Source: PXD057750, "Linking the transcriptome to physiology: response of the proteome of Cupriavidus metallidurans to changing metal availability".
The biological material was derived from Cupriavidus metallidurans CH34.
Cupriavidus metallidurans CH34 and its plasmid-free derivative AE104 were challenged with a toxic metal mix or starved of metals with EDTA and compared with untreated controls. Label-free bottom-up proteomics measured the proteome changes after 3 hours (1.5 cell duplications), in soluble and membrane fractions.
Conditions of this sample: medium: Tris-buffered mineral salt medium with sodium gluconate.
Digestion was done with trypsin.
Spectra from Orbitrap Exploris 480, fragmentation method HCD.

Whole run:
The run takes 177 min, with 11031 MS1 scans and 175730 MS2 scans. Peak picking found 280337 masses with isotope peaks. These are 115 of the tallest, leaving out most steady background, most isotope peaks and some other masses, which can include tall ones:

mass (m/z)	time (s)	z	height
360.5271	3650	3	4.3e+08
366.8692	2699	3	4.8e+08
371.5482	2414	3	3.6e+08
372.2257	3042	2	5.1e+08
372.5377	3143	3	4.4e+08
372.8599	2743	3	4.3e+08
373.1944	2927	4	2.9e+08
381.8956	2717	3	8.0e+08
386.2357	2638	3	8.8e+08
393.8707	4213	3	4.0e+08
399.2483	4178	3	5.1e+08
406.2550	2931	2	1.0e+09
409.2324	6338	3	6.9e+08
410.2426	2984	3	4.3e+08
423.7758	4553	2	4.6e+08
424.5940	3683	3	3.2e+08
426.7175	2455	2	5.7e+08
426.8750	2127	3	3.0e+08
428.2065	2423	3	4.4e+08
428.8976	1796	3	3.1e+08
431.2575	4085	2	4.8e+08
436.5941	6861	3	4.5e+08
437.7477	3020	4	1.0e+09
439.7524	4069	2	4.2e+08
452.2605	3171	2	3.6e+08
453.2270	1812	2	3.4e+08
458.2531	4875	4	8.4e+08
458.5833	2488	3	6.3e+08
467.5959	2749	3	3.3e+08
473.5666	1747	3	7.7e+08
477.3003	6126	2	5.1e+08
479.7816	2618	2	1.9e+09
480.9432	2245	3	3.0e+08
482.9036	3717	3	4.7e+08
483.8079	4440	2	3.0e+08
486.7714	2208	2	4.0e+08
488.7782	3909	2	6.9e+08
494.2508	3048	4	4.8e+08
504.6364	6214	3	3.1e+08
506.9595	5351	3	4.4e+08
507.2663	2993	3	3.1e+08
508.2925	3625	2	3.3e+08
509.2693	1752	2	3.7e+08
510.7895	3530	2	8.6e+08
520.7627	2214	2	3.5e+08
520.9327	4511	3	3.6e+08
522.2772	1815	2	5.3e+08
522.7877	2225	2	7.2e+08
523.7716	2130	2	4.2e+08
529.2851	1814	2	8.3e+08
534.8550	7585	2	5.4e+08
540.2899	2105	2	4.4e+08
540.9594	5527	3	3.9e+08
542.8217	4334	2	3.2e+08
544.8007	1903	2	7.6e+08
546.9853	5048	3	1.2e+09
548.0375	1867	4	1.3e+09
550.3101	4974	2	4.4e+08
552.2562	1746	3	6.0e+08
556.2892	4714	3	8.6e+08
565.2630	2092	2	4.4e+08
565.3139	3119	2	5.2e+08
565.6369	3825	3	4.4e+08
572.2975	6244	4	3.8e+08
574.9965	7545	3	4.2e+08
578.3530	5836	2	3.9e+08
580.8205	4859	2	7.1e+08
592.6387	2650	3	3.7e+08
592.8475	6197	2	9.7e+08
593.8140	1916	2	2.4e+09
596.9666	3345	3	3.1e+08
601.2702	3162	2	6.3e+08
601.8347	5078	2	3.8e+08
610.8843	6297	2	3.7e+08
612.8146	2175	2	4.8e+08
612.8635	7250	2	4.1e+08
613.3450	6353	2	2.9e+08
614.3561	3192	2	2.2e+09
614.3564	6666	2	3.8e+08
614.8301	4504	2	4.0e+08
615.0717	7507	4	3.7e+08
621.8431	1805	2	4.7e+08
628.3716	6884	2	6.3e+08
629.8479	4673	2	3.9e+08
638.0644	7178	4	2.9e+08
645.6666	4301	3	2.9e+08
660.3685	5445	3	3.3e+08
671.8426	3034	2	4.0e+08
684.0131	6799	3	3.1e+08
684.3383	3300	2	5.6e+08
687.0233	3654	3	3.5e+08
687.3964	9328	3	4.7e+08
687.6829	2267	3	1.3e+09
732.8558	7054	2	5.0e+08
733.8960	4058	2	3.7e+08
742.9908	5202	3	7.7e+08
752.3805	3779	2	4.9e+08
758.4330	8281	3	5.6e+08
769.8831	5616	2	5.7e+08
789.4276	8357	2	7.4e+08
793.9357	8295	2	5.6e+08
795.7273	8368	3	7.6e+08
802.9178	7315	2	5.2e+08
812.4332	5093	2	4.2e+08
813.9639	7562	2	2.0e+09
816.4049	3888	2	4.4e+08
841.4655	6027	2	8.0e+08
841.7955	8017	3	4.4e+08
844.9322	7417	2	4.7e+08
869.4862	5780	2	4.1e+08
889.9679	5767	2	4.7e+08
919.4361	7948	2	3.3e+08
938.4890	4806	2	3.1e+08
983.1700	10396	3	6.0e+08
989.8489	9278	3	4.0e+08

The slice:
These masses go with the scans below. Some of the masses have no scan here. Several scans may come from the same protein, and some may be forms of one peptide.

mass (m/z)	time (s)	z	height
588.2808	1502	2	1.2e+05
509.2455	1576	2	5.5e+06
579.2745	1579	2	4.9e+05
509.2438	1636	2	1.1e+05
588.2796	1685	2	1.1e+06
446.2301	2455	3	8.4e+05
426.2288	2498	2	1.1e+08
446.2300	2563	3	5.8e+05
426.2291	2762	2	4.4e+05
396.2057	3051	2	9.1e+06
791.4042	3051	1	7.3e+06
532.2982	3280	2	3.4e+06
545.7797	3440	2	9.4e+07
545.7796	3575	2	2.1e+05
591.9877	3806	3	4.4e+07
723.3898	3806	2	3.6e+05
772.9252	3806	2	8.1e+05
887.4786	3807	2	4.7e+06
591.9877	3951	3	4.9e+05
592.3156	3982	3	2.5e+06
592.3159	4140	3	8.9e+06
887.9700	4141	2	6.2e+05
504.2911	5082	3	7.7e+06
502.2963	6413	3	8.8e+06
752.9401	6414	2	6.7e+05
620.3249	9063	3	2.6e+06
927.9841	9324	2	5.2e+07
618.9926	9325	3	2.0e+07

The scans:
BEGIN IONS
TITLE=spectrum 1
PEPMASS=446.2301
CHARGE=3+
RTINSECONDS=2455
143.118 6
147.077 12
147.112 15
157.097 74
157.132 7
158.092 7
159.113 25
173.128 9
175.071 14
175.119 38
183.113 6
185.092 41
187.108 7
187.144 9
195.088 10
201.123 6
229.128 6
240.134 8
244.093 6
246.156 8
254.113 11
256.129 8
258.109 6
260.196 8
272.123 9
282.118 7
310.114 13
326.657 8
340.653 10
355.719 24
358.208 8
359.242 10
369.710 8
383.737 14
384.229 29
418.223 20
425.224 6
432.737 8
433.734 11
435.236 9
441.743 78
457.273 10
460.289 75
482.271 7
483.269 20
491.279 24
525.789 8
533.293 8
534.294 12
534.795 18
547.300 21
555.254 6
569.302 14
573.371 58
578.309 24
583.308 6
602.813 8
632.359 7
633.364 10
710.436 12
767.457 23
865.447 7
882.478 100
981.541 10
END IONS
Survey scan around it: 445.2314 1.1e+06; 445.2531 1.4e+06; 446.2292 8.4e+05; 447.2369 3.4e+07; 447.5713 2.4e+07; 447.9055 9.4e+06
Peak identities:
y(1) +R	175.119
y(3) +PY	435.236
y(5) 2+ +FR	369.710
y(6) 2+ +Q	433.734
y(7) 2+ +V	483.269
y(8) 2+ +Q	547.300
b(2) +DQ	244.093
y(1)-NH3	158.092
y(6)-NH3 2+	425.224
y(9)-NH3 2+	602.813
Leading candidate: DQQVQFRPYR
Confidence: 90%
Also possible: none in contention
From: ABC-type transporter, auxilary periplasmic component involved in toluene tolerance (ttg2D, Q1LI99)

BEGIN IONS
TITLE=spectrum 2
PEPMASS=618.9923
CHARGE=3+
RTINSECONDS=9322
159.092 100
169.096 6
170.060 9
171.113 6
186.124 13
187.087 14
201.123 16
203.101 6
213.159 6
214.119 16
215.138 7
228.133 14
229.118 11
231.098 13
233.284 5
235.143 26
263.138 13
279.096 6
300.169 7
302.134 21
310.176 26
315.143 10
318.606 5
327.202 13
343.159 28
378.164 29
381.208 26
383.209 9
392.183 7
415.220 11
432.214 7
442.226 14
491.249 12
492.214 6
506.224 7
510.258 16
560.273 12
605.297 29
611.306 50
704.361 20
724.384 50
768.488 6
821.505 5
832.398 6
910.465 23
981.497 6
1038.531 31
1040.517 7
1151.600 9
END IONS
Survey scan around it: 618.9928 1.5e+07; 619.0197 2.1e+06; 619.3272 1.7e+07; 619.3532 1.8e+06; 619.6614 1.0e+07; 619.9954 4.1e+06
Peak identities:
y(2) +YK	310.176
y(3) +A	381.208
y(4) +E	510.258
y(5) +T	611.306
y(6) +L	724.384
y(7) +W	910.465
y(8) +A	981.497
y(9) +G	1038.531
y(10) +L	1151.600
b(2) +VY	263.138
b(3) +D	378.164
b(4) +I	491.249
b(5) +N	605.297
b(6) +V	704.361
a(2)	235.143
internal LG	171.113
internal NV-CO	186.124
internal DI-CO	201.123
internal TE-CO	203.101
internal VL	213.159
internal NV	214.119
internal LT	215.138
internal IN	228.133
internal DI	229.118
internal TE	231.098
internal YD	279.096
internal WL	300.169
internal TEA	302.134
internal GAW	315.143
internal INV	327.202
internal DIN	343.159
internal YDI	392.183
internal LTEA	415.220
internal DINV	442.226
internal YDIN	506.224
W immonium	159.092
Leading candidate: VYDINVLGAWLTEAYK
Confidence: 99%
Also possible: none in contention
From: ABC-type transporter, auxilary periplasmic component involved in toluene tolerance (ttg2D, Q1LI99)

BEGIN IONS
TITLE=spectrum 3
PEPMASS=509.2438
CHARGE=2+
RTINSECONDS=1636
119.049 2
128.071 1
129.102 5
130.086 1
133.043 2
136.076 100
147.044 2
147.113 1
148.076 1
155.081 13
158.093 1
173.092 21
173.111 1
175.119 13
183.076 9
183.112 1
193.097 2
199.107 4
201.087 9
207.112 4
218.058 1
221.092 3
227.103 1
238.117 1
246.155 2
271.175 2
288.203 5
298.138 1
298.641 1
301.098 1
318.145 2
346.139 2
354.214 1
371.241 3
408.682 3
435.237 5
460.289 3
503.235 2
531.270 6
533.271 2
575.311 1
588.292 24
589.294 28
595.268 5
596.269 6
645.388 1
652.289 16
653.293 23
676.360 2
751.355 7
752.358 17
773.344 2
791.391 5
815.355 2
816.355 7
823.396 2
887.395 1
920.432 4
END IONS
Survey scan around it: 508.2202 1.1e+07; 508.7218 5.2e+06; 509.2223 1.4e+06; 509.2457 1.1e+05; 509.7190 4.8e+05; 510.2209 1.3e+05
Peak identities:
y(1) +R	175.119
y(2) +I	288.203
y(4) +AT	460.289
y(5) +D	575.311
y(6) +T	676.360
y(7) +D	791.391
y(8) +E	920.432
b(2) +PE	227.103
y(1)-NH3	158.093
y(2)-NH3	271.175
y(3)-H2O	371.241
a(2)	199.107
Leading candidate: PEDTDATIR
Confidence: 90%
Also possible: none in contention
From: ABC-type transporter, auxilary periplasmic component involved in toluene tolerance (ttg2D, Q1LI99)

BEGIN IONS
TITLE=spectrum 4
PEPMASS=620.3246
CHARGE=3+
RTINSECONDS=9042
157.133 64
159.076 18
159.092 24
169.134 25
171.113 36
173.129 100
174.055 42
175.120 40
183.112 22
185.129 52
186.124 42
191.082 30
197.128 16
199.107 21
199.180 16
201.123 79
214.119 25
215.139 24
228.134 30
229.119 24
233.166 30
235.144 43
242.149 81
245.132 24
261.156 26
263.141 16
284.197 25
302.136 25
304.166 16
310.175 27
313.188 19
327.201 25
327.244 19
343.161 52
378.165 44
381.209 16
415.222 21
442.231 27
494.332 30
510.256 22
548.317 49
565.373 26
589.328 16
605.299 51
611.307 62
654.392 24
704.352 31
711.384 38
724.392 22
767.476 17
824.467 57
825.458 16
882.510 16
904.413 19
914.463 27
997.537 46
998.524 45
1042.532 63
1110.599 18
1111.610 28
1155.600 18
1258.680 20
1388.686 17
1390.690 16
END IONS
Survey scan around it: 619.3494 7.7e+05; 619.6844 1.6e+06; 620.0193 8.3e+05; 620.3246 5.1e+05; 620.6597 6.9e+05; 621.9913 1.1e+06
Against scan 2, the neutral mass is about 4.00 Da heavier. Shared peaks include that scan's b(3), b(5), b(6), y(2), y(3), y(4), y(5) and y(6). Shifted by that mass: scan 2's y(7) to 914.463, y(9) to 1042.532, y(10) to 1155.600.
Peak identities:
y(2) +YK	310.175
y(3) +A	381.209
y(4) +E	510.256
y(5) +T	611.307
y(6) +L	724.392
y(7) +W(kyn)	914.463
y(9) +GA	1042.532
y(10) +L	1155.600
b(2) +VY	263.141
b(3) +D	378.165
b(5) +IN	605.299
b(6) +V	704.352
b(2)-H2O	245.132
a(2)	235.144
internal LGA	242.149
internal TEA	302.136
internal INV	327.201
internal DIN	343.161
internal LTEA	415.222
internal DINV	442.231
W immonium	159.092
Leading candidate: VYDINVLGAW(kyn)LTEAYK
Confidence: 90%
Also possible: none in contention
From: ABC-type transporter, auxilary periplasmic component involved in toluene tolerance (ttg2D, Q1LI99)

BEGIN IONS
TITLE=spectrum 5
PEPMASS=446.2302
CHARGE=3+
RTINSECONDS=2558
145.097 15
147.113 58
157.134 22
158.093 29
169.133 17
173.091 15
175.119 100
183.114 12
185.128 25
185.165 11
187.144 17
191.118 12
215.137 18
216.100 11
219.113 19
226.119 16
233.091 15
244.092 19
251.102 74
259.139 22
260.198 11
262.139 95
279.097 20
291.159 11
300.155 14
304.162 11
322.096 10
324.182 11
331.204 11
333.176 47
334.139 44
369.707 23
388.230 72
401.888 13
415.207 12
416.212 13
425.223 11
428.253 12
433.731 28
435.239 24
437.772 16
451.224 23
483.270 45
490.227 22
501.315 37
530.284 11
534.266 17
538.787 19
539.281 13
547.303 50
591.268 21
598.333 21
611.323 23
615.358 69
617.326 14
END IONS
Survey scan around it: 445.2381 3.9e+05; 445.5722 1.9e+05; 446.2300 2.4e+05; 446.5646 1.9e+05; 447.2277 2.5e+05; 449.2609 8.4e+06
Same precursor as scan 1, but 2 min later. The peaks in common include scan 1's b(2), y(1), y(3), y(5) 2+, y(6) 2+, y(7) 2+ and y(8) 2+.
Peak identities:
y(1) +R	175.119
y(3) +PY	435.239
y(5) 2+ +FR	369.707
y(6) 2+ +Q	433.731
y(7) 2+ +V	483.270
y(8) 2+ +Q	547.303
y(9) 2+ +Q	611.323
b(2) +DQ	244.092
y(1)-NH3	158.093
y(6)-NH3 2+	425.223
y(8)-NH3 2+	538.787
a(2)	216.100
Leading candidate: DQQVQFRPYR
Confidence: 99%
Also possible: none in contention
From: ABC-type transporter, auxilary periplasmic component involved in toluene tolerance (ttg2D, Q1LI99)

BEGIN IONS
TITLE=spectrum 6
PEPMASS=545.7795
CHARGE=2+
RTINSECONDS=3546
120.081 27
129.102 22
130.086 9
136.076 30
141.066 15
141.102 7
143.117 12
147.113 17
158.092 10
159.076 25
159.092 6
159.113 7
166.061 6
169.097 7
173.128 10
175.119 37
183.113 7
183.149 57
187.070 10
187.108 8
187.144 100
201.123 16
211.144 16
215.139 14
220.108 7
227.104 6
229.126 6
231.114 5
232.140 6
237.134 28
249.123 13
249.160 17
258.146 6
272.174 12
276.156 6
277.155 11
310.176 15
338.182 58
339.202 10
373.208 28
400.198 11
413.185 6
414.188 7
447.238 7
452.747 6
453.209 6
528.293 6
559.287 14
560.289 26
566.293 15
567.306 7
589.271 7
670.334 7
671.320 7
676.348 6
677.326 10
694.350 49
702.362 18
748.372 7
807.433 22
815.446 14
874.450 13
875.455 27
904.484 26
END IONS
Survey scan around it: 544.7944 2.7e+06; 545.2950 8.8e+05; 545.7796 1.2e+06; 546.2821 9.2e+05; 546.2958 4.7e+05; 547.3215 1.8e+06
Peak identities:
y(1) +R	175.119
y(2) +Y	338.182
y(3) +D	453.209
y(4) +L	566.293
y(5) +Q	694.350
y(6) +I	807.433
y(7) +P	904.484
y(7) 2+	452.747
b(2) +GE	187.070
y(1)-NH3	158.092
y(5)-H2O	676.348
y(5)-NH3	677.326
a(2)	159.076
internal PIQ	339.202
Y immonium	136.076
Leading candidate: GEPIQLDYR
Confidence: 99%
Also possible: none in contention
From: ABC-type transporter, auxilary periplasmic component involved in toluene tolerance (ttg2D, Q1LI99)

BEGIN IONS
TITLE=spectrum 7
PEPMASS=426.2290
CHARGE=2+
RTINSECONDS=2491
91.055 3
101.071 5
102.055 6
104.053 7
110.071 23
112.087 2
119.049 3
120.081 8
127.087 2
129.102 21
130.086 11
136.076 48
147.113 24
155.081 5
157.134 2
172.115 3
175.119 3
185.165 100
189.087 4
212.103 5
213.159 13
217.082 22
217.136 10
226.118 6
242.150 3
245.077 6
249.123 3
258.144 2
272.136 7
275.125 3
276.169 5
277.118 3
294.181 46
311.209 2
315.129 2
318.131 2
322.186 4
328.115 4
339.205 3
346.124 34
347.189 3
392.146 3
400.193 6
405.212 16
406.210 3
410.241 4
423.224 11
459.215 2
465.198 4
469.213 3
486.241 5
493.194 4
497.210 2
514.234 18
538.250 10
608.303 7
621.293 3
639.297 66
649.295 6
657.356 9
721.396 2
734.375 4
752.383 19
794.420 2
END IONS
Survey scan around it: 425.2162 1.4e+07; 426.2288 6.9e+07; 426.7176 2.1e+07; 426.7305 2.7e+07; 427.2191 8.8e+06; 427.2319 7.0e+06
Peak identities:
y(1) +K	147.113
y(2) +F	294.181
y(3) +E	423.224
y(4) +D	538.250
y(5) +T	639.297
y(6) +I	752.383
b(2) +VI	213.159
y(1)-H2O	129.102
y(1)-NH3	130.086
y(2)-H2O	276.169
y(3)-H2O	405.212
y(5)-H2O	621.293
y(6)-H2O	734.375
a(2)	185.165
internal TD-CO	189.087
internal TD	217.082
internal DE	245.077
internal EF-CO	249.123
internal EF	277.118
internal TDE-H2O	328.115
internal TDE	346.124
internal DEF	392.146
internal TDEF	493.194
E immonium	102.055
F immonium	120.081
Leading candidate: VITDEFK
Confidence: 99%
Also possible: none in contention
From: ABC-type transporter, auxilary periplasmic component involved in toluene tolerance (ttg2D, Q1LI99)

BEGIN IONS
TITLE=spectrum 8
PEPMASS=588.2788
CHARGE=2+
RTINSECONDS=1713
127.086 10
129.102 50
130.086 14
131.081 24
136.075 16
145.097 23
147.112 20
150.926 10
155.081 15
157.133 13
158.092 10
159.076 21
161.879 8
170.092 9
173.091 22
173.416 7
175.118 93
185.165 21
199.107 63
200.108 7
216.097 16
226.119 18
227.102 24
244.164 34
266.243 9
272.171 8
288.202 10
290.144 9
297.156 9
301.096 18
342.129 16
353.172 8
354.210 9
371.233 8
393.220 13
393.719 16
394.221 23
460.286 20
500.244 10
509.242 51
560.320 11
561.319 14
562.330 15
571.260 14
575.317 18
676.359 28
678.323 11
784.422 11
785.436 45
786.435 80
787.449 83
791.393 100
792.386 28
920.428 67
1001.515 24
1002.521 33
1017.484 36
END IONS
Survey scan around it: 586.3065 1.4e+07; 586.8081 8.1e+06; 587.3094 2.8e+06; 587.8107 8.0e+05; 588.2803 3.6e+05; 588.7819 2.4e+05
Relative to scan 3, this peptide measures about 158.07 Da heavier. Shared peaks include scan 3's y(1), y(2), y(4), y(5), y(6), y(7) and y(8).
Peak identities:
y(1) +R	175.118
y(2) +I	288.202
y(4) +AT	460.286
y(5) +D	575.317
y(6) +T	676.359
y(7) +D	791.393
y(8) +E	920.428
y(9) +P	1017.484
y(9) 2+	509.242
b(2) +GT	159.076
y(1)-NH3	158.092
y(9)-H2O 2+	500.244
a(2)	131.081
internal PED	342.129
Leading candidate: GTPEDTDATIR
Confidence: 99%
Also possible: none in contention
From: ABC-type transporter, auxilary periplasmic component involved in toluene tolerance (ttg2D, Q1LI99)

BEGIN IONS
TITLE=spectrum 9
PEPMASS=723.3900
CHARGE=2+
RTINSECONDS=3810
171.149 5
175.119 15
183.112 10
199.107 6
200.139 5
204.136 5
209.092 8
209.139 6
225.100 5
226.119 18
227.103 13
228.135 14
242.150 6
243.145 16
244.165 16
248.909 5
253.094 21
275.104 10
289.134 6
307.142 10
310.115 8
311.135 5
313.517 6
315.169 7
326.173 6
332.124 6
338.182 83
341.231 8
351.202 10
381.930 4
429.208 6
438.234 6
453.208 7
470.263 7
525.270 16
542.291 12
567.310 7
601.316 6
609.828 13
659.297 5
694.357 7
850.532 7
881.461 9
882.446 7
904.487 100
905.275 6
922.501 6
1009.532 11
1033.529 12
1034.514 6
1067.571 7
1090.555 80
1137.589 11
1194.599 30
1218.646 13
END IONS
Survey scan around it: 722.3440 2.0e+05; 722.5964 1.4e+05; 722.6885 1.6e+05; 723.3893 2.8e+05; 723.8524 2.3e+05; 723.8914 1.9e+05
Relative to scan 6, the neutral mass is about 355.22 Da heavier. Recurring here: scan 6's y(1), y(2), y(3), y(5) and y(7). Shifted by that mass: that scan's b(2) to 542.291 (b(5) here).
Peak identities:
y(1) +R	175.119
y(2) +Y	338.182
y(3) +D	453.208
y(5) +QL	694.357
y(7) +PI	904.487
y(8) +E	1033.529
y(9) +G	1090.555
y(10) +K	1218.646
y(10) 2+	609.828
b(2) +IN	228.135
b(5) +KGE	542.291
y(10)-NH3 2+	601.316
b(5)-NH3	525.270
a(2)	200.139
internal EP-CO	199.107
internal EP-H2O	209.092
internal EP	227.103
internal IQ	242.150
internal NK	243.145
internal NKGE	429.208
internal IQLD	470.263
internal PIQLD	567.310
Leading candidate: INKGEPIQLDYR
Confidence: 99%
Also possible: none in contention
From: ABC-type transporter, auxilary periplasmic component involved in toluene tolerance (ttg2D, Q1LI99)

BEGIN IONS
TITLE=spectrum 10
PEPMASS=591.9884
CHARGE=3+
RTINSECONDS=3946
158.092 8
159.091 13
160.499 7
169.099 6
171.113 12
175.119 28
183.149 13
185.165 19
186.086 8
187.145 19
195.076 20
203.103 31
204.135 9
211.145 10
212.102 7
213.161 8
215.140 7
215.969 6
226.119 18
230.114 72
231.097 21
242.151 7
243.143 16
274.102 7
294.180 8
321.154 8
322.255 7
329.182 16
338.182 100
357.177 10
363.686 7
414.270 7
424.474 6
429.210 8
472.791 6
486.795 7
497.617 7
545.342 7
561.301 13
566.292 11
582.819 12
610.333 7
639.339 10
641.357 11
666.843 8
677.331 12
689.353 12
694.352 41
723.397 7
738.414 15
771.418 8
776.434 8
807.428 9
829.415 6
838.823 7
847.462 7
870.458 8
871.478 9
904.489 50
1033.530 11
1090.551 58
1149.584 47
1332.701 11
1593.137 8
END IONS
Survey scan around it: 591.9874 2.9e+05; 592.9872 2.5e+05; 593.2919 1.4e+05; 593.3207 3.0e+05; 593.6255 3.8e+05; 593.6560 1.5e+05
Against scan 9, this peptide measures about 328.18 Da heavier. Shared peaks include that scan's y(1), y(2), y(5), y(7), y(8) and y(9).
Peak identities:
y(1) +R	175.119
y(2) +Y	338.182
y(4) +LD	566.292
y(5) +Q	694.352
y(6) +I	807.428
y(7) +P	904.489
y(8) +E	1033.530
y(9) +G	1090.551
y(11) +NK	1332.701
y(11) 2+	666.843
y(12) 2+ +I	723.397
b(2) +TQ	230.114
b(3) +V	329.182
y(1)-NH3	158.092
y(2)-NH3	321.154
y(5)-NH3	677.331
b(2)-H2O	212.102
internal PI-CO	183.149
internal VI-CO	185.165
internal PI	211.145
internal VI	213.161
internal IQ	242.151
internal NK	243.143
internal QLD	357.177
internal NKGE	429.210
Leading candidate: TQVINKGEPIQLDYR
Confidence: 99%
Also possible: none in contention
From: ABC-type transporter, auxilary periplasmic component involved in toluene tolerance (ttg2D, Q1LI99)

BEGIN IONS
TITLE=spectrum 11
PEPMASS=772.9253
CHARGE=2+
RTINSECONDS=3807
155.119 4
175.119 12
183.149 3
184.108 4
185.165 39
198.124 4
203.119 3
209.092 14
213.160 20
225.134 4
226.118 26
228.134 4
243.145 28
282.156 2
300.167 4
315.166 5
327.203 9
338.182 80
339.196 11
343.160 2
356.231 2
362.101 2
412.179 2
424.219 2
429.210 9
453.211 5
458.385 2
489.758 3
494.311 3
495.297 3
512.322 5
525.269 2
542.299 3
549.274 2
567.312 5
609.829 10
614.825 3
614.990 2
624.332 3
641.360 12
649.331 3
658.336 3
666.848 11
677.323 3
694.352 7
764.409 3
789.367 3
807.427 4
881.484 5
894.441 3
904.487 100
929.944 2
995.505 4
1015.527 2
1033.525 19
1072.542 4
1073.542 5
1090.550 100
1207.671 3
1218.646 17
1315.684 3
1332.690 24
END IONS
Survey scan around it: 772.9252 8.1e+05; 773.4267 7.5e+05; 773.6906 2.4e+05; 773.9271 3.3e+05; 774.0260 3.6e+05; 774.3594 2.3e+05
Against scan 9, this peptide measures about 99.07 Da heavier. The two peak together, so the shorter may have broken off the longer in the ion source. Shared peaks include that scan's y(2), y(3), y(5), y(7), y(8), y(9), y(10) and y(10) 2+. Shifted by that mass: that scan's b(2) to 327.203 (b(3) here), b(5) to 641.360 (b(6) here).
Peak identities:
y(1) +R	175.119
y(2) +Y	338.182
y(3) +D	453.211
y(5) +QL	694.352
y(6) +I	807.427
y(7) +P	904.487
y(8) +E	1033.525
y(9) +G	1090.550
y(10) +K	1218.646
y(10) 2+	609.829
y(11) +N	1332.690
y(11) 2+	666.848
b(2) +VI	213.160
b(3) +N	327.203
b(5) +KG	512.322
b(6) +E	641.360
b(11)	1207.671
y(5)-NH3	677.323
y(8)-H2O	1015.527
y(9)-H2O	1072.542
y(11)-NH3 2+	658.336
b(5)-H2O	494.311
b(5)-NH3	495.297
b(6)-NH3	624.332
a(2)	185.165
prec-NH3 2+	764.409
internal IN	228.134
internal NK	243.145
internal NKG	300.167
internal KGE	315.166
internal INK	356.231
internal NKGE	429.210
internal PIQLD	567.312
y(9)-H2O isotope	1073.542
Leading candidate: VINKGEPIQLDYR
Confidence: 99%
Also possible: none in contention
From: ABC-type transporter, auxilary periplasmic component involved in toluene tolerance (ttg2D, Q1LI99)

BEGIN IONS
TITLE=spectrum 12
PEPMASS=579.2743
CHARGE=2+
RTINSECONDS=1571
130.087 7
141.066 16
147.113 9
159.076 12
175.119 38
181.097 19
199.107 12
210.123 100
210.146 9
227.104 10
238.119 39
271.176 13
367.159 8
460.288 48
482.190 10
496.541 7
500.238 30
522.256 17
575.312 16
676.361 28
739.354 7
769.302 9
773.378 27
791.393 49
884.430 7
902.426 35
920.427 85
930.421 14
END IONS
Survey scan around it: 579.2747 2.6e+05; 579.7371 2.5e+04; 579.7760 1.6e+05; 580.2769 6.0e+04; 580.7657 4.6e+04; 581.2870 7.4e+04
Against scan 8, this peptide measures about 18.01 Da lighter. The peaks in common include that scan's b(2), y(1), y(4), y(5), y(6) and y(7). Moved by the same mass, divided by the ion's charge: that scan's y(8) to 902.426, y(9) 2+ to 500.238.
Peak identities:
y(1) +R	175.119
y(4) +ATI	460.288
y(5) +D	575.312
y(6) +T	676.361
y(7) +D	791.393
y(8) +E(-h2o)	902.426
y(9) 2+ +P	500.238
b(2) +GT	159.076
b(4) +PE(-h2o)	367.159
b(5) +D	482.190
b(8) +TDA	769.302
y(2)-NH3	271.176
y(7)-H2O	773.378
b(2)-H2O	141.066
b(3)-H2O	238.119
internal TP-H2O	181.097
internal TP	199.107
Leading candidate: GTPE(-h2o)DTDATIR
Confidence: 75%
Also possible: GTPED(-h2o)TDATIR, probability 10%
Positional isomers that this scan does not fully resolve.
From: ABC-type transporter, auxilary periplasmic component involved in toluene tolerance (ttg2D, Q1LI99)

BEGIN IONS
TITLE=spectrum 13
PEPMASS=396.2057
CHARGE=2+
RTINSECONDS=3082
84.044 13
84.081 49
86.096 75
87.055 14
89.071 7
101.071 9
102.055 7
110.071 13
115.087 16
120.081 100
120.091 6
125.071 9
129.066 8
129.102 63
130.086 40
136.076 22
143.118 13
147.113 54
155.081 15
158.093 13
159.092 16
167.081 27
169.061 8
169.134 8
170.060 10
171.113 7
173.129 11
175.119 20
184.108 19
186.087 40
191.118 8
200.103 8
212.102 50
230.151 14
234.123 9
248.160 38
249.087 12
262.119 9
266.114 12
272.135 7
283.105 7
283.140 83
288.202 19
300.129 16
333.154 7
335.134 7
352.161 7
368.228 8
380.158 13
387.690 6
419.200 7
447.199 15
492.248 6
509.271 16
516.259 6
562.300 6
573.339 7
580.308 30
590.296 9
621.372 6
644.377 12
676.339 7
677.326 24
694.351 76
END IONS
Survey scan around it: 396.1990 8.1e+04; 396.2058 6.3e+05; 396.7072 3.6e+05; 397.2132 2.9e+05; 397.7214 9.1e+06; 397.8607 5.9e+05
Peak identities:
y(1) +K	147.113
y(2) +T	248.160
y(4) +NF	509.271
y(5) +A	580.308
y(6) +N	694.351
b(2) +PN	212.102
b(3) +A	283.140
y(1)-H2O	129.102
y(1)-NH3	130.086
y(2)-H2O	230.151
y(4)-NH3	492.248
y(5)-H2O	562.300
y(6)-H2O	676.339
y(6)-NH3	677.326
b(3)-NH3	266.114
b(4)-NH3	380.158
a(2)	184.108
prec-NH3 2+	387.690
internal NA-CO	158.093
internal NA	186.087
internal NF-CO	234.123
internal NF	262.119
internal NAN	300.129
internal ANF	333.154
internal NANF	447.199
K-NH3 immonium	84.081
N immonium	87.055
F immonium	120.081
Leading candidate: PNANFTK
Confidence: 98%
Also possible: none in contention
From: ABC-type transporter, auxilary periplasmic component involved in toluene tolerance (ttg2D, Q1LI99)

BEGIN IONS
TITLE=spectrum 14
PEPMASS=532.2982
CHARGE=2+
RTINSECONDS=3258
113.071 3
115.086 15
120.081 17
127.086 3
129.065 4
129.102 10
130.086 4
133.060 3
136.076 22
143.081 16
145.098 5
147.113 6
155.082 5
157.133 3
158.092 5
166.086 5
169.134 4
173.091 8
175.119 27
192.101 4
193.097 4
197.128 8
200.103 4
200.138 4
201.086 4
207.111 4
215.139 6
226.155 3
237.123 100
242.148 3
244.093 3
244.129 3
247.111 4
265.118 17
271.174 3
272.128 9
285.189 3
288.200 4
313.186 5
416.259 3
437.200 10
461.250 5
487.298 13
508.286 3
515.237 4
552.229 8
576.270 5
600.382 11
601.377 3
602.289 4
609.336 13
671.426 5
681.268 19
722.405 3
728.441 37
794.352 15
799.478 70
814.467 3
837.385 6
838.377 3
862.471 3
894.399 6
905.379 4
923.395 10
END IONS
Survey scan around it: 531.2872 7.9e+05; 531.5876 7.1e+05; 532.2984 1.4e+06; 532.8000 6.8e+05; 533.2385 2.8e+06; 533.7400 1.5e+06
Peak identities:
y(1) +R	175.119
y(2) +I	288.200
y(3) +Q	416.259
y(4) +A	487.298
y(5) +I	600.382
y(6) +A	671.426
y(7) +G	728.441
y(8) +A	799.478
b(2) +TY	265.118
y(1)-NH3	158.092
y(2)-NH3	271.174
b(2)-H2O	247.111
a(2)	237.123
internal AG	129.065
internal AQ	200.103
internal QI	242.148
internal IAQ	313.186
Y immonium	136.076
Leading candidate: TYAGAIAQIR
Confidence: 99%
Also possible: none in contention
From: ABC-type transporter, auxilary periplasmic component involved in toluene tolerance (ttg2D, Q1LI99)
Probable co-eluting peptide: AAEIEDMMR (2+), giving b(2) 143.081, y(3) 437.200, y(4) 552.229, y(5) 681.268, y(6) 794.352, y(7) 923.395

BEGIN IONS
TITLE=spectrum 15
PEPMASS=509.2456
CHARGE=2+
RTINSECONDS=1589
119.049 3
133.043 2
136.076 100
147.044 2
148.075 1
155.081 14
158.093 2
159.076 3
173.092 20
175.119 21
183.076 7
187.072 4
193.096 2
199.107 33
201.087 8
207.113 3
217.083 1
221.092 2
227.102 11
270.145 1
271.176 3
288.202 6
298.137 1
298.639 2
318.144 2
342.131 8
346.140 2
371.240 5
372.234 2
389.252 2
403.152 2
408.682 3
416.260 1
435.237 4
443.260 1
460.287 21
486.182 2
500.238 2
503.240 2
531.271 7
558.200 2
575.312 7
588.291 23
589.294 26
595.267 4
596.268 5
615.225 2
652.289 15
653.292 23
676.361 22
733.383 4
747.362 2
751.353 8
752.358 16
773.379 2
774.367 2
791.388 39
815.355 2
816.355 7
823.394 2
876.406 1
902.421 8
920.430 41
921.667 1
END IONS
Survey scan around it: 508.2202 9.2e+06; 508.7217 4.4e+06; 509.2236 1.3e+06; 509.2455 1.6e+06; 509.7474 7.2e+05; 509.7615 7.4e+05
The same precursor as scan 3. Recurring here: scan 3's b(2), y(1), y(2), y(4), y(5), y(6), y(7) and y(8).
Peak identities:
y(1) +R	175.119
y(2) +I	288.202
y(3) +T	389.252
y(4) +A	460.287
y(5) +D	575.312
y(6) +T	676.361
y(7) +D	791.388
y(8) +E	920.430
b(2) +PE	227.102
b(3) +D	342.131
b(5) +TD	558.200
y(1)-NH3	158.093
y(2)-NH3	271.176
y(3)-H2O	371.240
y(4)-NH3	443.260
y(7)-H2O	773.379
y(7)-NH3	774.367
y(8)-H2O	902.421
a(2)	199.107
prec-H2O 2+	500.238
internal AT-H2O	155.081
internal DA-CO	159.076
internal AT	173.092
internal DA	187.072
internal DT	217.083
Leading candidate: PEDTDATIR
Confidence: 99%
Also possible: none in contention
From: ABC-type transporter, auxilary periplasmic component involved in toluene tolerance (ttg2D, Q1LI99)

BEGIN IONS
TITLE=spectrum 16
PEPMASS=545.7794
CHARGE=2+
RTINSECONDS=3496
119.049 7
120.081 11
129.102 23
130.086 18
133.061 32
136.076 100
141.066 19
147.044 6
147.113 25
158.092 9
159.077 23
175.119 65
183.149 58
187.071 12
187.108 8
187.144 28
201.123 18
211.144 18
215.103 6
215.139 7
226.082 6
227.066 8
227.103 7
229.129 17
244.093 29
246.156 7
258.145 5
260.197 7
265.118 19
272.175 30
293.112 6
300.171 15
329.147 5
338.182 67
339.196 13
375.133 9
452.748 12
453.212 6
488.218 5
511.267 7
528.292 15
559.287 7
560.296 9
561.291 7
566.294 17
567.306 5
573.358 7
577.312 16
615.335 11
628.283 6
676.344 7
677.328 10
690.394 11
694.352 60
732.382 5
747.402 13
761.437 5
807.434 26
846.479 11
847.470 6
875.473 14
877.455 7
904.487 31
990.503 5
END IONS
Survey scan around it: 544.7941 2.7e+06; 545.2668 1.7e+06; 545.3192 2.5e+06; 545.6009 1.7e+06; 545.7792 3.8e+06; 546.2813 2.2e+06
Same precursor as scan 6. The peaks in common include that scan's y(1), y(2), y(3), y(4), y(5), y(6), y(7) and y(7) 2+.
Peak identities:
y(1) +R	175.119
y(2) +Y	338.182
y(3) +D	453.212
y(4) +L	566.294
y(5) +Q	694.352
y(6) +I	807.434
y(7) +P	904.487
y(7) 2+	452.748
b(2) +GE	187.071
y(1)-NH3	158.092
y(5)-H2O	676.344
y(5)-NH3	677.328
a(2)	159.077
internal PI-CO	183.149
internal PI	211.144
internal EP	227.103
Y immonium	136.076
Leading candidate: GEPIQLDYR
Confidence: 99%
Also possible: none in contention
From: ABC-type transporter, auxilary periplasmic component involved in toluene tolerance (ttg2D, Q1LI99)

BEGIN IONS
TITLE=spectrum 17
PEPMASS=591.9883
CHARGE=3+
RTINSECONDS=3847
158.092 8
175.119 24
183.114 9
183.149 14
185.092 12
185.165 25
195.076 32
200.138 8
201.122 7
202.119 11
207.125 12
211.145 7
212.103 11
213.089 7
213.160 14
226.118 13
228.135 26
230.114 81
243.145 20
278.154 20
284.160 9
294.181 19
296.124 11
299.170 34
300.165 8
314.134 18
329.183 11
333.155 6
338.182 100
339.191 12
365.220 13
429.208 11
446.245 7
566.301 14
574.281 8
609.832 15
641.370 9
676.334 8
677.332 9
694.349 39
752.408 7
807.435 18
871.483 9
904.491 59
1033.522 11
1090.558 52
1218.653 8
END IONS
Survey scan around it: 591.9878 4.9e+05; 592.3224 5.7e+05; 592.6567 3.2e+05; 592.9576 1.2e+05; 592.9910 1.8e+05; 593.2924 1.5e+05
The same precursor as scan 10, but 2 min earlier. Recurring here: scan 10's y(1), y(2), y(4), y(5), y(6), y(7), y(8) and y(9).
Peak identities:
y(1) +R	175.119
y(2) +Y	338.182
y(4) +LD	566.301
y(5) +Q	694.349
y(6) +I	807.435
y(7) +P	904.491
y(8) +E	1033.522
y(9) +G	1090.558
y(10) +K	1218.653
y(10) 2+	609.832
b(2) +TQ	230.114
b(3) +V	329.183
y(1)-NH3	158.092
y(5)-H2O	676.334
y(5)-NH3	677.332
b(2)-H2O	212.103
b(2)-NH3	213.089
a(2)	202.119
internal PI-CO	183.149
internal VI-CO	185.165
internal QV-CO	200.138
internal PI	211.145
internal VI	213.160
internal QV	228.135
internal NK	243.145
internal NKG	300.165
internal NKGE	429.208
Leading candidate: TQVINKGEPIQLDYR
Confidence: 99%
Also possible: none in contention
From: ABC-type transporter, auxilary periplasmic component involved in toluene tolerance (ttg2D, Q1LI99)

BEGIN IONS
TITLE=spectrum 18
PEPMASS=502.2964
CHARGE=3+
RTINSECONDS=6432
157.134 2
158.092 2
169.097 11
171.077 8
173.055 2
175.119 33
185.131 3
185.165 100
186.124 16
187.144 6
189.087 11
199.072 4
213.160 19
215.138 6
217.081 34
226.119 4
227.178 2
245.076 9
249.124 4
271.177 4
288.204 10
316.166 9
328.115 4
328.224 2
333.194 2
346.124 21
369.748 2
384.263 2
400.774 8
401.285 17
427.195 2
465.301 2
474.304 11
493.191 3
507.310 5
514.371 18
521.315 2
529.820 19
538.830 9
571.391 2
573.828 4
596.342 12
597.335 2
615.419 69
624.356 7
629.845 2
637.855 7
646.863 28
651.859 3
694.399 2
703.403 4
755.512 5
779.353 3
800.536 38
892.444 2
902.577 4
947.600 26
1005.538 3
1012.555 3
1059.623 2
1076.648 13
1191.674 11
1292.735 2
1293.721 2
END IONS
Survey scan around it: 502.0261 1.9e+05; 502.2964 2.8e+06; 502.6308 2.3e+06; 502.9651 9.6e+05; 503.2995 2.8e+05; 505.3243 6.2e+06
Relative to scan 7, this peptide measures about 653.42 Da heavier. Recurring here: that scan's b(2). Shifted by that mass: that scan's y(1) to 800.536 (y(6) here), y(2) to 947.600 (y(7) here), y(3) to 1076.648 (y(8) here), y(4) to 1191.674 (y(9) here), y(5) to 1292.735 (y(10) here).
Peak identities:
y(1) +R	175.119
y(2) +I	288.204
y(3) +L	401.285
y(4) +L	514.371
y(5) +T	615.419
y(6) +K(cam)	800.536
y(6) 2+	400.774
y(7) +F	947.600
y(7) 2+	474.304
y(8) +E	1076.648
y(8) 2+	538.830
y(9) +D	1191.674
y(9) 2+	596.342
y(10) +T	1292.735
y(10) 2+	646.863
y(11) 2+ +I	703.403
b(2) +VI	213.160
y(1)-NH3	158.092
y(2)-NH3	271.177
y(3)-NH3	384.263
y(7)-H2O 2+	465.301
y(8)-NH3	1059.623
y(8)-H2O 2+	529.820
y(10)-H2O 2+	637.855
y(11)-H2O 2+	694.399
a(2)	185.165
internal IT-CO	187.144
internal TD-CO	189.087
internal TD-H2O	199.072
internal IT	215.138
internal TD	217.081
internal LL	227.178
internal DE	245.076
internal TDE-H2O	328.115
internal TLL	328.224
internal FK(cam)	333.194
internal TDE	346.124
internal TDEF	493.191
Leading candidate: VITDEFK(cam)TLLIR
Confidence: 90%
Also possible: none in contention
From: ABC-type transporter, auxilary periplasmic component involved in toluene tolerance (ttg2D, Q1LI99)

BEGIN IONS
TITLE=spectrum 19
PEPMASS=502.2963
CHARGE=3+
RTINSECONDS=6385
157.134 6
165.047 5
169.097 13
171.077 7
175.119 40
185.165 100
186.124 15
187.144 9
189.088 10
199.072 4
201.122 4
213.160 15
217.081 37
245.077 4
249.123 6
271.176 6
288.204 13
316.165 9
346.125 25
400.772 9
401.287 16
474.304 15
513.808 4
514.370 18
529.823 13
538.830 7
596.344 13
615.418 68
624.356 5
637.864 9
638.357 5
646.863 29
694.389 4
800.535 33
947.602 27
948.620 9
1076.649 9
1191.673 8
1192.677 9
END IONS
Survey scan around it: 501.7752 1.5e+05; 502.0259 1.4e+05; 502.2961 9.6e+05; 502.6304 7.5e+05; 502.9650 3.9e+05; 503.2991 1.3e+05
The same precursor as scan 18. Shared peaks include scan 18's y(6) 2+, y(7), y(7) 2+, y(8), y(8) 2+, y(9), y(9) 2+ and y(10) 2+.
Peak identities:
y(1) +R	175.119
y(2) +I	288.204
y(3) +L	401.287
y(4) +L	514.370
y(5) +T	615.418
y(6) +K(cam)	800.535
y(6) 2+	400.772
y(7) +F	947.602
y(7) 2+	474.304
y(8) +E	1076.649
y(8) 2+	538.830
y(9) +D	1191.673
y(9) 2+	596.344
y(10) 2+ +T	646.863
b(2) +VI	213.160
y(2)-NH3	271.176
y(8)-H2O 2+	529.823
y(10)-H2O 2+	637.864
y(10)-NH3 2+	638.357
a(2)	185.165
internal TD-CO	189.088
internal TD-H2O	199.072
internal TD	217.081
internal DE	245.077
internal TDE	346.125
y(9) isotope	1192.677
Leading candidate: VITDEFK(cam)TLLIR
Confidence: 90%
Also possible: none in contention
From: ABC-type transporter, auxilary periplasmic component involved in toluene tolerance (ttg2D, Q1LI99)

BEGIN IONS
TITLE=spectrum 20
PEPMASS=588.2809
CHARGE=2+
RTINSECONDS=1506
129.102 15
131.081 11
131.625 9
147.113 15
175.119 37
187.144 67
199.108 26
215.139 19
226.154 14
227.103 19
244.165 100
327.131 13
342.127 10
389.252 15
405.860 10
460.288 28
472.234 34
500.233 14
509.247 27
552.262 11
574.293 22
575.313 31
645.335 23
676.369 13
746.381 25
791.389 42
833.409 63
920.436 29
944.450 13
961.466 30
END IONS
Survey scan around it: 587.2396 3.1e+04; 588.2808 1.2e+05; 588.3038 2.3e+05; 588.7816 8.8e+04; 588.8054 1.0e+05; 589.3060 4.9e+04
The same precursor as scan 8, but 3 min earlier. The peaks in common include that scan's y(1), y(4), y(5), y(6), y(7), y(8) and y(9) 2+.
Peak identities:
y(1) +R	175.119
y(3) +TI	389.252
y(4) +A	460.288
y(5) +D	575.313
y(6) +T	676.369
y(7) +D	791.389
y(8) +E	920.436
y(9) 2+ +P	509.247
a(2)	131.081
internal PED	342.127
Leading candidate: GTPEDTDATIR
Confidence: 99%
Also possible: none in contention
From: ABC-type transporter, auxilary periplasmic component involved in toluene tolerance (ttg2D, Q1LI99)

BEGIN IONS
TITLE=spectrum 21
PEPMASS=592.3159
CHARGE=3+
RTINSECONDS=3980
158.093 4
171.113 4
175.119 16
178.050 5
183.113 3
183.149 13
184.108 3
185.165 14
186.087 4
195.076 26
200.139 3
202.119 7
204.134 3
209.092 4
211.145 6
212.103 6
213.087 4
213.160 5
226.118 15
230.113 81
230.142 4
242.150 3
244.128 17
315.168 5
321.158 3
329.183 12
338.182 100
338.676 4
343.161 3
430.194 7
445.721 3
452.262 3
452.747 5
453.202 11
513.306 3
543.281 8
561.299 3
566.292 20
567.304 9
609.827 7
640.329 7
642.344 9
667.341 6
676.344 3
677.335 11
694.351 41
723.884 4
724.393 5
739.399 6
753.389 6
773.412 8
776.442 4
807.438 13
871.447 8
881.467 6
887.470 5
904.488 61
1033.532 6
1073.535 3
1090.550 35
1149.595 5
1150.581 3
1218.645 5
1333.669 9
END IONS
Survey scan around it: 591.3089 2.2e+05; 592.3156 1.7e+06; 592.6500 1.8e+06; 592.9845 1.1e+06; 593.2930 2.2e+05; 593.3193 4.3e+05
Relative to scan 10, this peptide measures about 0.98 Da heavier. The peaks in common include scan 10's y(1), y(2), y(4), y(5), y(6), y(7), y(8) and y(9). Moved by the same mass, divided by the ion's charge: scan 10's y(11) to 1333.669, y(11) 2+ to 667.341, y(12) 2+ to 723.884.
Peak identities:
y(1) +R	175.119
y(2) +Y	338.182
y(4) +LD	566.292
y(5) +Q	694.351
y(6) +I	807.438
y(7) +P	904.488
y(7) 2+	452.747
y(8) +E	1033.532
y(9) +G	1090.550
y(10) +K	1218.645
y(10) 2+	609.827
y(11) +N(deam)	1333.669
y(11) 2+	667.341
y(12) 2+ +I	723.884
y(13) 2+ +V	773.412
b(2) +TQ	230.113
b(3) +V	329.183
b(8)	871.447
y(1)-NH3	158.093
y(2)-NH3	321.158
y(5)-H2O	676.344
y(5)-H2O 2+	338.676
y(7)-NH3	887.470
y(9)-NH3	1073.535
b(2)-H2O	212.103
b(2)-NH3	213.087
b(7)-H2O	724.393
a(2)	202.119
internal PI-CO	183.149
internal VI-CO	185.165
internal PI	211.145
internal VI	213.160
internal IQ	242.150
internal N(deam)K	244.128
internal KGE	315.168
internal N(deam)KGE	430.194
Leading candidate: TQVIN(deam)KGEPIQLDYR
Confidence: 99%
Also possible: none in contention
From: ABC-type transporter, auxilary periplasmic component involved in toluene tolerance (ttg2D, Q1LI99)

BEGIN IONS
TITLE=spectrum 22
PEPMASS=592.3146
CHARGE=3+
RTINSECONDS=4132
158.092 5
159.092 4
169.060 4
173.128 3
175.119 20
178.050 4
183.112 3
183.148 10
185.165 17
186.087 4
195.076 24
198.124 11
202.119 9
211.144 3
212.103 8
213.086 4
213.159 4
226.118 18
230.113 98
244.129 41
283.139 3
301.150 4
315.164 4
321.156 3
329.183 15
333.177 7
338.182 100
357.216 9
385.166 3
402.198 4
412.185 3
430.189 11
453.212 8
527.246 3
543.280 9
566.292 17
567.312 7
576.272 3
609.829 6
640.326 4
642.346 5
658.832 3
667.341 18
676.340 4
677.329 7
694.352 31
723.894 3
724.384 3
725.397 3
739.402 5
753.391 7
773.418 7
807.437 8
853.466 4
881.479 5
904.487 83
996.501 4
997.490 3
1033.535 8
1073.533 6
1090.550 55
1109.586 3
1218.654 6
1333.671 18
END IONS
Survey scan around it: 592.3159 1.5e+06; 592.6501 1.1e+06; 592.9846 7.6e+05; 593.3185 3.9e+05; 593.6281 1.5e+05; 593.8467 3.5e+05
The same precursor as scan 21, but 3 min later. Shared peaks include that scan's y(8), y(9), y(10), y(10) 2+, y(11), y(11) 2+, y(12) 2+ and y(13) 2+.
Peak identities:
y(1) +R	175.119
y(2) +Y	338.182
y(3) +D	453.212
y(4) +L	566.292
y(5) +Q	694.352
y(6) +I	807.437
y(7) +P	904.487
y(8) +E	1033.535
y(9) +G	1090.550
y(10) +K	1218.654
y(10) 2+	609.829
y(11) +N(deam)	1333.671
y(11) 2+	667.341
y(12) 2+ +I	723.894
y(13) 2+ +V	773.418
b(2) +TQ	230.113
b(3) +V	329.183
y(1)-NH3	158.092
y(2)-NH3	321.156
y(5)-H2O	676.340
y(5)-NH3	677.329
y(9)-NH3	1073.533
y(11)-NH3 2+	658.832
b(2)-H2O	212.103
b(2)-NH3	213.086
a(2)	202.119
internal PI-CO	183.148
internal VI-CO	185.165
internal PI	211.144
internal VI	213.159
internal N(deam)K	244.129
internal N(deam)KG	301.150
internal KGE	315.164
internal IN(deam)K	357.216
internal PIQLD	567.312
Leading candidate: TQVIN(deam)KGEPIQLDYR
Confidence: 99%
Also possible: none in contention
From: ABC-type transporter, auxilary periplasmic component involved in toluene tolerance (ttg2D, Q1LI99)

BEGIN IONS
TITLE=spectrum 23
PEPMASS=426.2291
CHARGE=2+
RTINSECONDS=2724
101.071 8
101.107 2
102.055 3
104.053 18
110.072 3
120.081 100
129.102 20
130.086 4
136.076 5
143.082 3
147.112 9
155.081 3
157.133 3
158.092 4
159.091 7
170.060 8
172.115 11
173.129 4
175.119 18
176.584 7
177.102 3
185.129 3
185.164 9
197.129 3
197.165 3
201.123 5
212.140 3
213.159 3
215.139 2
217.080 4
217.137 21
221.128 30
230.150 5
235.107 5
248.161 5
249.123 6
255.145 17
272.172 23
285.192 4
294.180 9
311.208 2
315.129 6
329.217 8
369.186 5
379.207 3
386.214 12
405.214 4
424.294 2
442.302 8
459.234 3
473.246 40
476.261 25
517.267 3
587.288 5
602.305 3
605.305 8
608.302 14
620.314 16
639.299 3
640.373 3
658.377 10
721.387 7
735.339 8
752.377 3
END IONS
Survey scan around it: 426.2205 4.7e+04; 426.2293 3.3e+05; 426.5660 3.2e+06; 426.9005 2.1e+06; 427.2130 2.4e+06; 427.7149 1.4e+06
The same precursor as scan 7, but 4 min later. The peaks in common include that scan's b(2), y(1), y(2), y(5) and y(6).
Peak identities:
y(1) +K	147.112
y(2) +F	294.180
y(5) +TDE	639.299
y(6) +I	752.377
b(2) +VI	213.159
y(1)-H2O	129.102
y(1)-NH3	130.086
y(3)-H2O	405.214
a(2)	185.164
K immonium	101.107
E immonium	102.055
F immonium	120.081
Leading candidate: VITDEFK
Confidence: 90%
Also possible: none in contention
From: ABC-type transporter, auxilary periplasmic component involved in toluene tolerance (ttg2D, Q1LI99)

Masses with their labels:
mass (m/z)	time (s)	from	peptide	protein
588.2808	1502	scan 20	GTPEDTDATIR	ttg2D
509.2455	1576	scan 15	PEDTDATIR	ttg2D
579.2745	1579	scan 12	GTPE(-h2o)DTDATIR (site uncertain)	ttg2D
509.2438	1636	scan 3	PEDTDATIR	ttg2D
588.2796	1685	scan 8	GTPEDTDATIR	ttg2D
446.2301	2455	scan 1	DQQVQFRPYR	ttg2D
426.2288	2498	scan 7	VITDEFK	ttg2D
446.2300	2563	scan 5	DQQVQFRPYR	ttg2D
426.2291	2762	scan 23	VITDEFK	ttg2D
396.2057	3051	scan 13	PNANFTK	ttg2D
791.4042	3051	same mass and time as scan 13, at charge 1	PNANFTK	ttg2D
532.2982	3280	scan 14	TYAGAIAQIR	ttg2D
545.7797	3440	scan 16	GEPIQLDYR	ttg2D
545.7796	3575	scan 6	GEPIQLDYR	ttg2D
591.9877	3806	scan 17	TQVINKGEPIQLDYR	ttg2D
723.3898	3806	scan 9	INKGEPIQLDYR	ttg2D
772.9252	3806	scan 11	VINKGEPIQLDYR	ttg2D
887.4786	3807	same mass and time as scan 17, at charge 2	TQVINKGEPIQLDYR	ttg2D
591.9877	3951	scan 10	TQVINKGEPIQLDYR	ttg2D
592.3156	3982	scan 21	TQVIN(deam)KGEPIQLDYR	ttg2D
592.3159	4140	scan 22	TQVIN(deam)KGEPIQLDYR	ttg2D
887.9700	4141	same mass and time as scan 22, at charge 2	TQVIN(deam)KGEPIQLDYR	ttg2D
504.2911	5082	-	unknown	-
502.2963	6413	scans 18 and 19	VITDEFK(cam)TLLIR	ttg2D
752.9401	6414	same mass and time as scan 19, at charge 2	VITDEFK(cam)TLLIR	ttg2D
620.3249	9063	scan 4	VYDINVLGAW(kyn)LTEAYK	ttg2D
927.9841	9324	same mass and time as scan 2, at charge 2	VYDINVLGAWLTEAYK	ttg2D
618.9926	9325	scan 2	VYDINVLGAWLTEAYK	ttg2D

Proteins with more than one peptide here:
- Scans 1, 2, 3, 4, 5, 6, 7, 8, 9, 10, 11, 12, 13, 14, 15, 16, 17, 18, 19, 20, 21, 22 and 23: 12 peptides of ABC-type transporter, auxilary periplasmic component involved in toluene tolerance (ttg2D, Q1LI99). These scans cover residues 69-75, 95-152 and 162-177 of its 208 residues.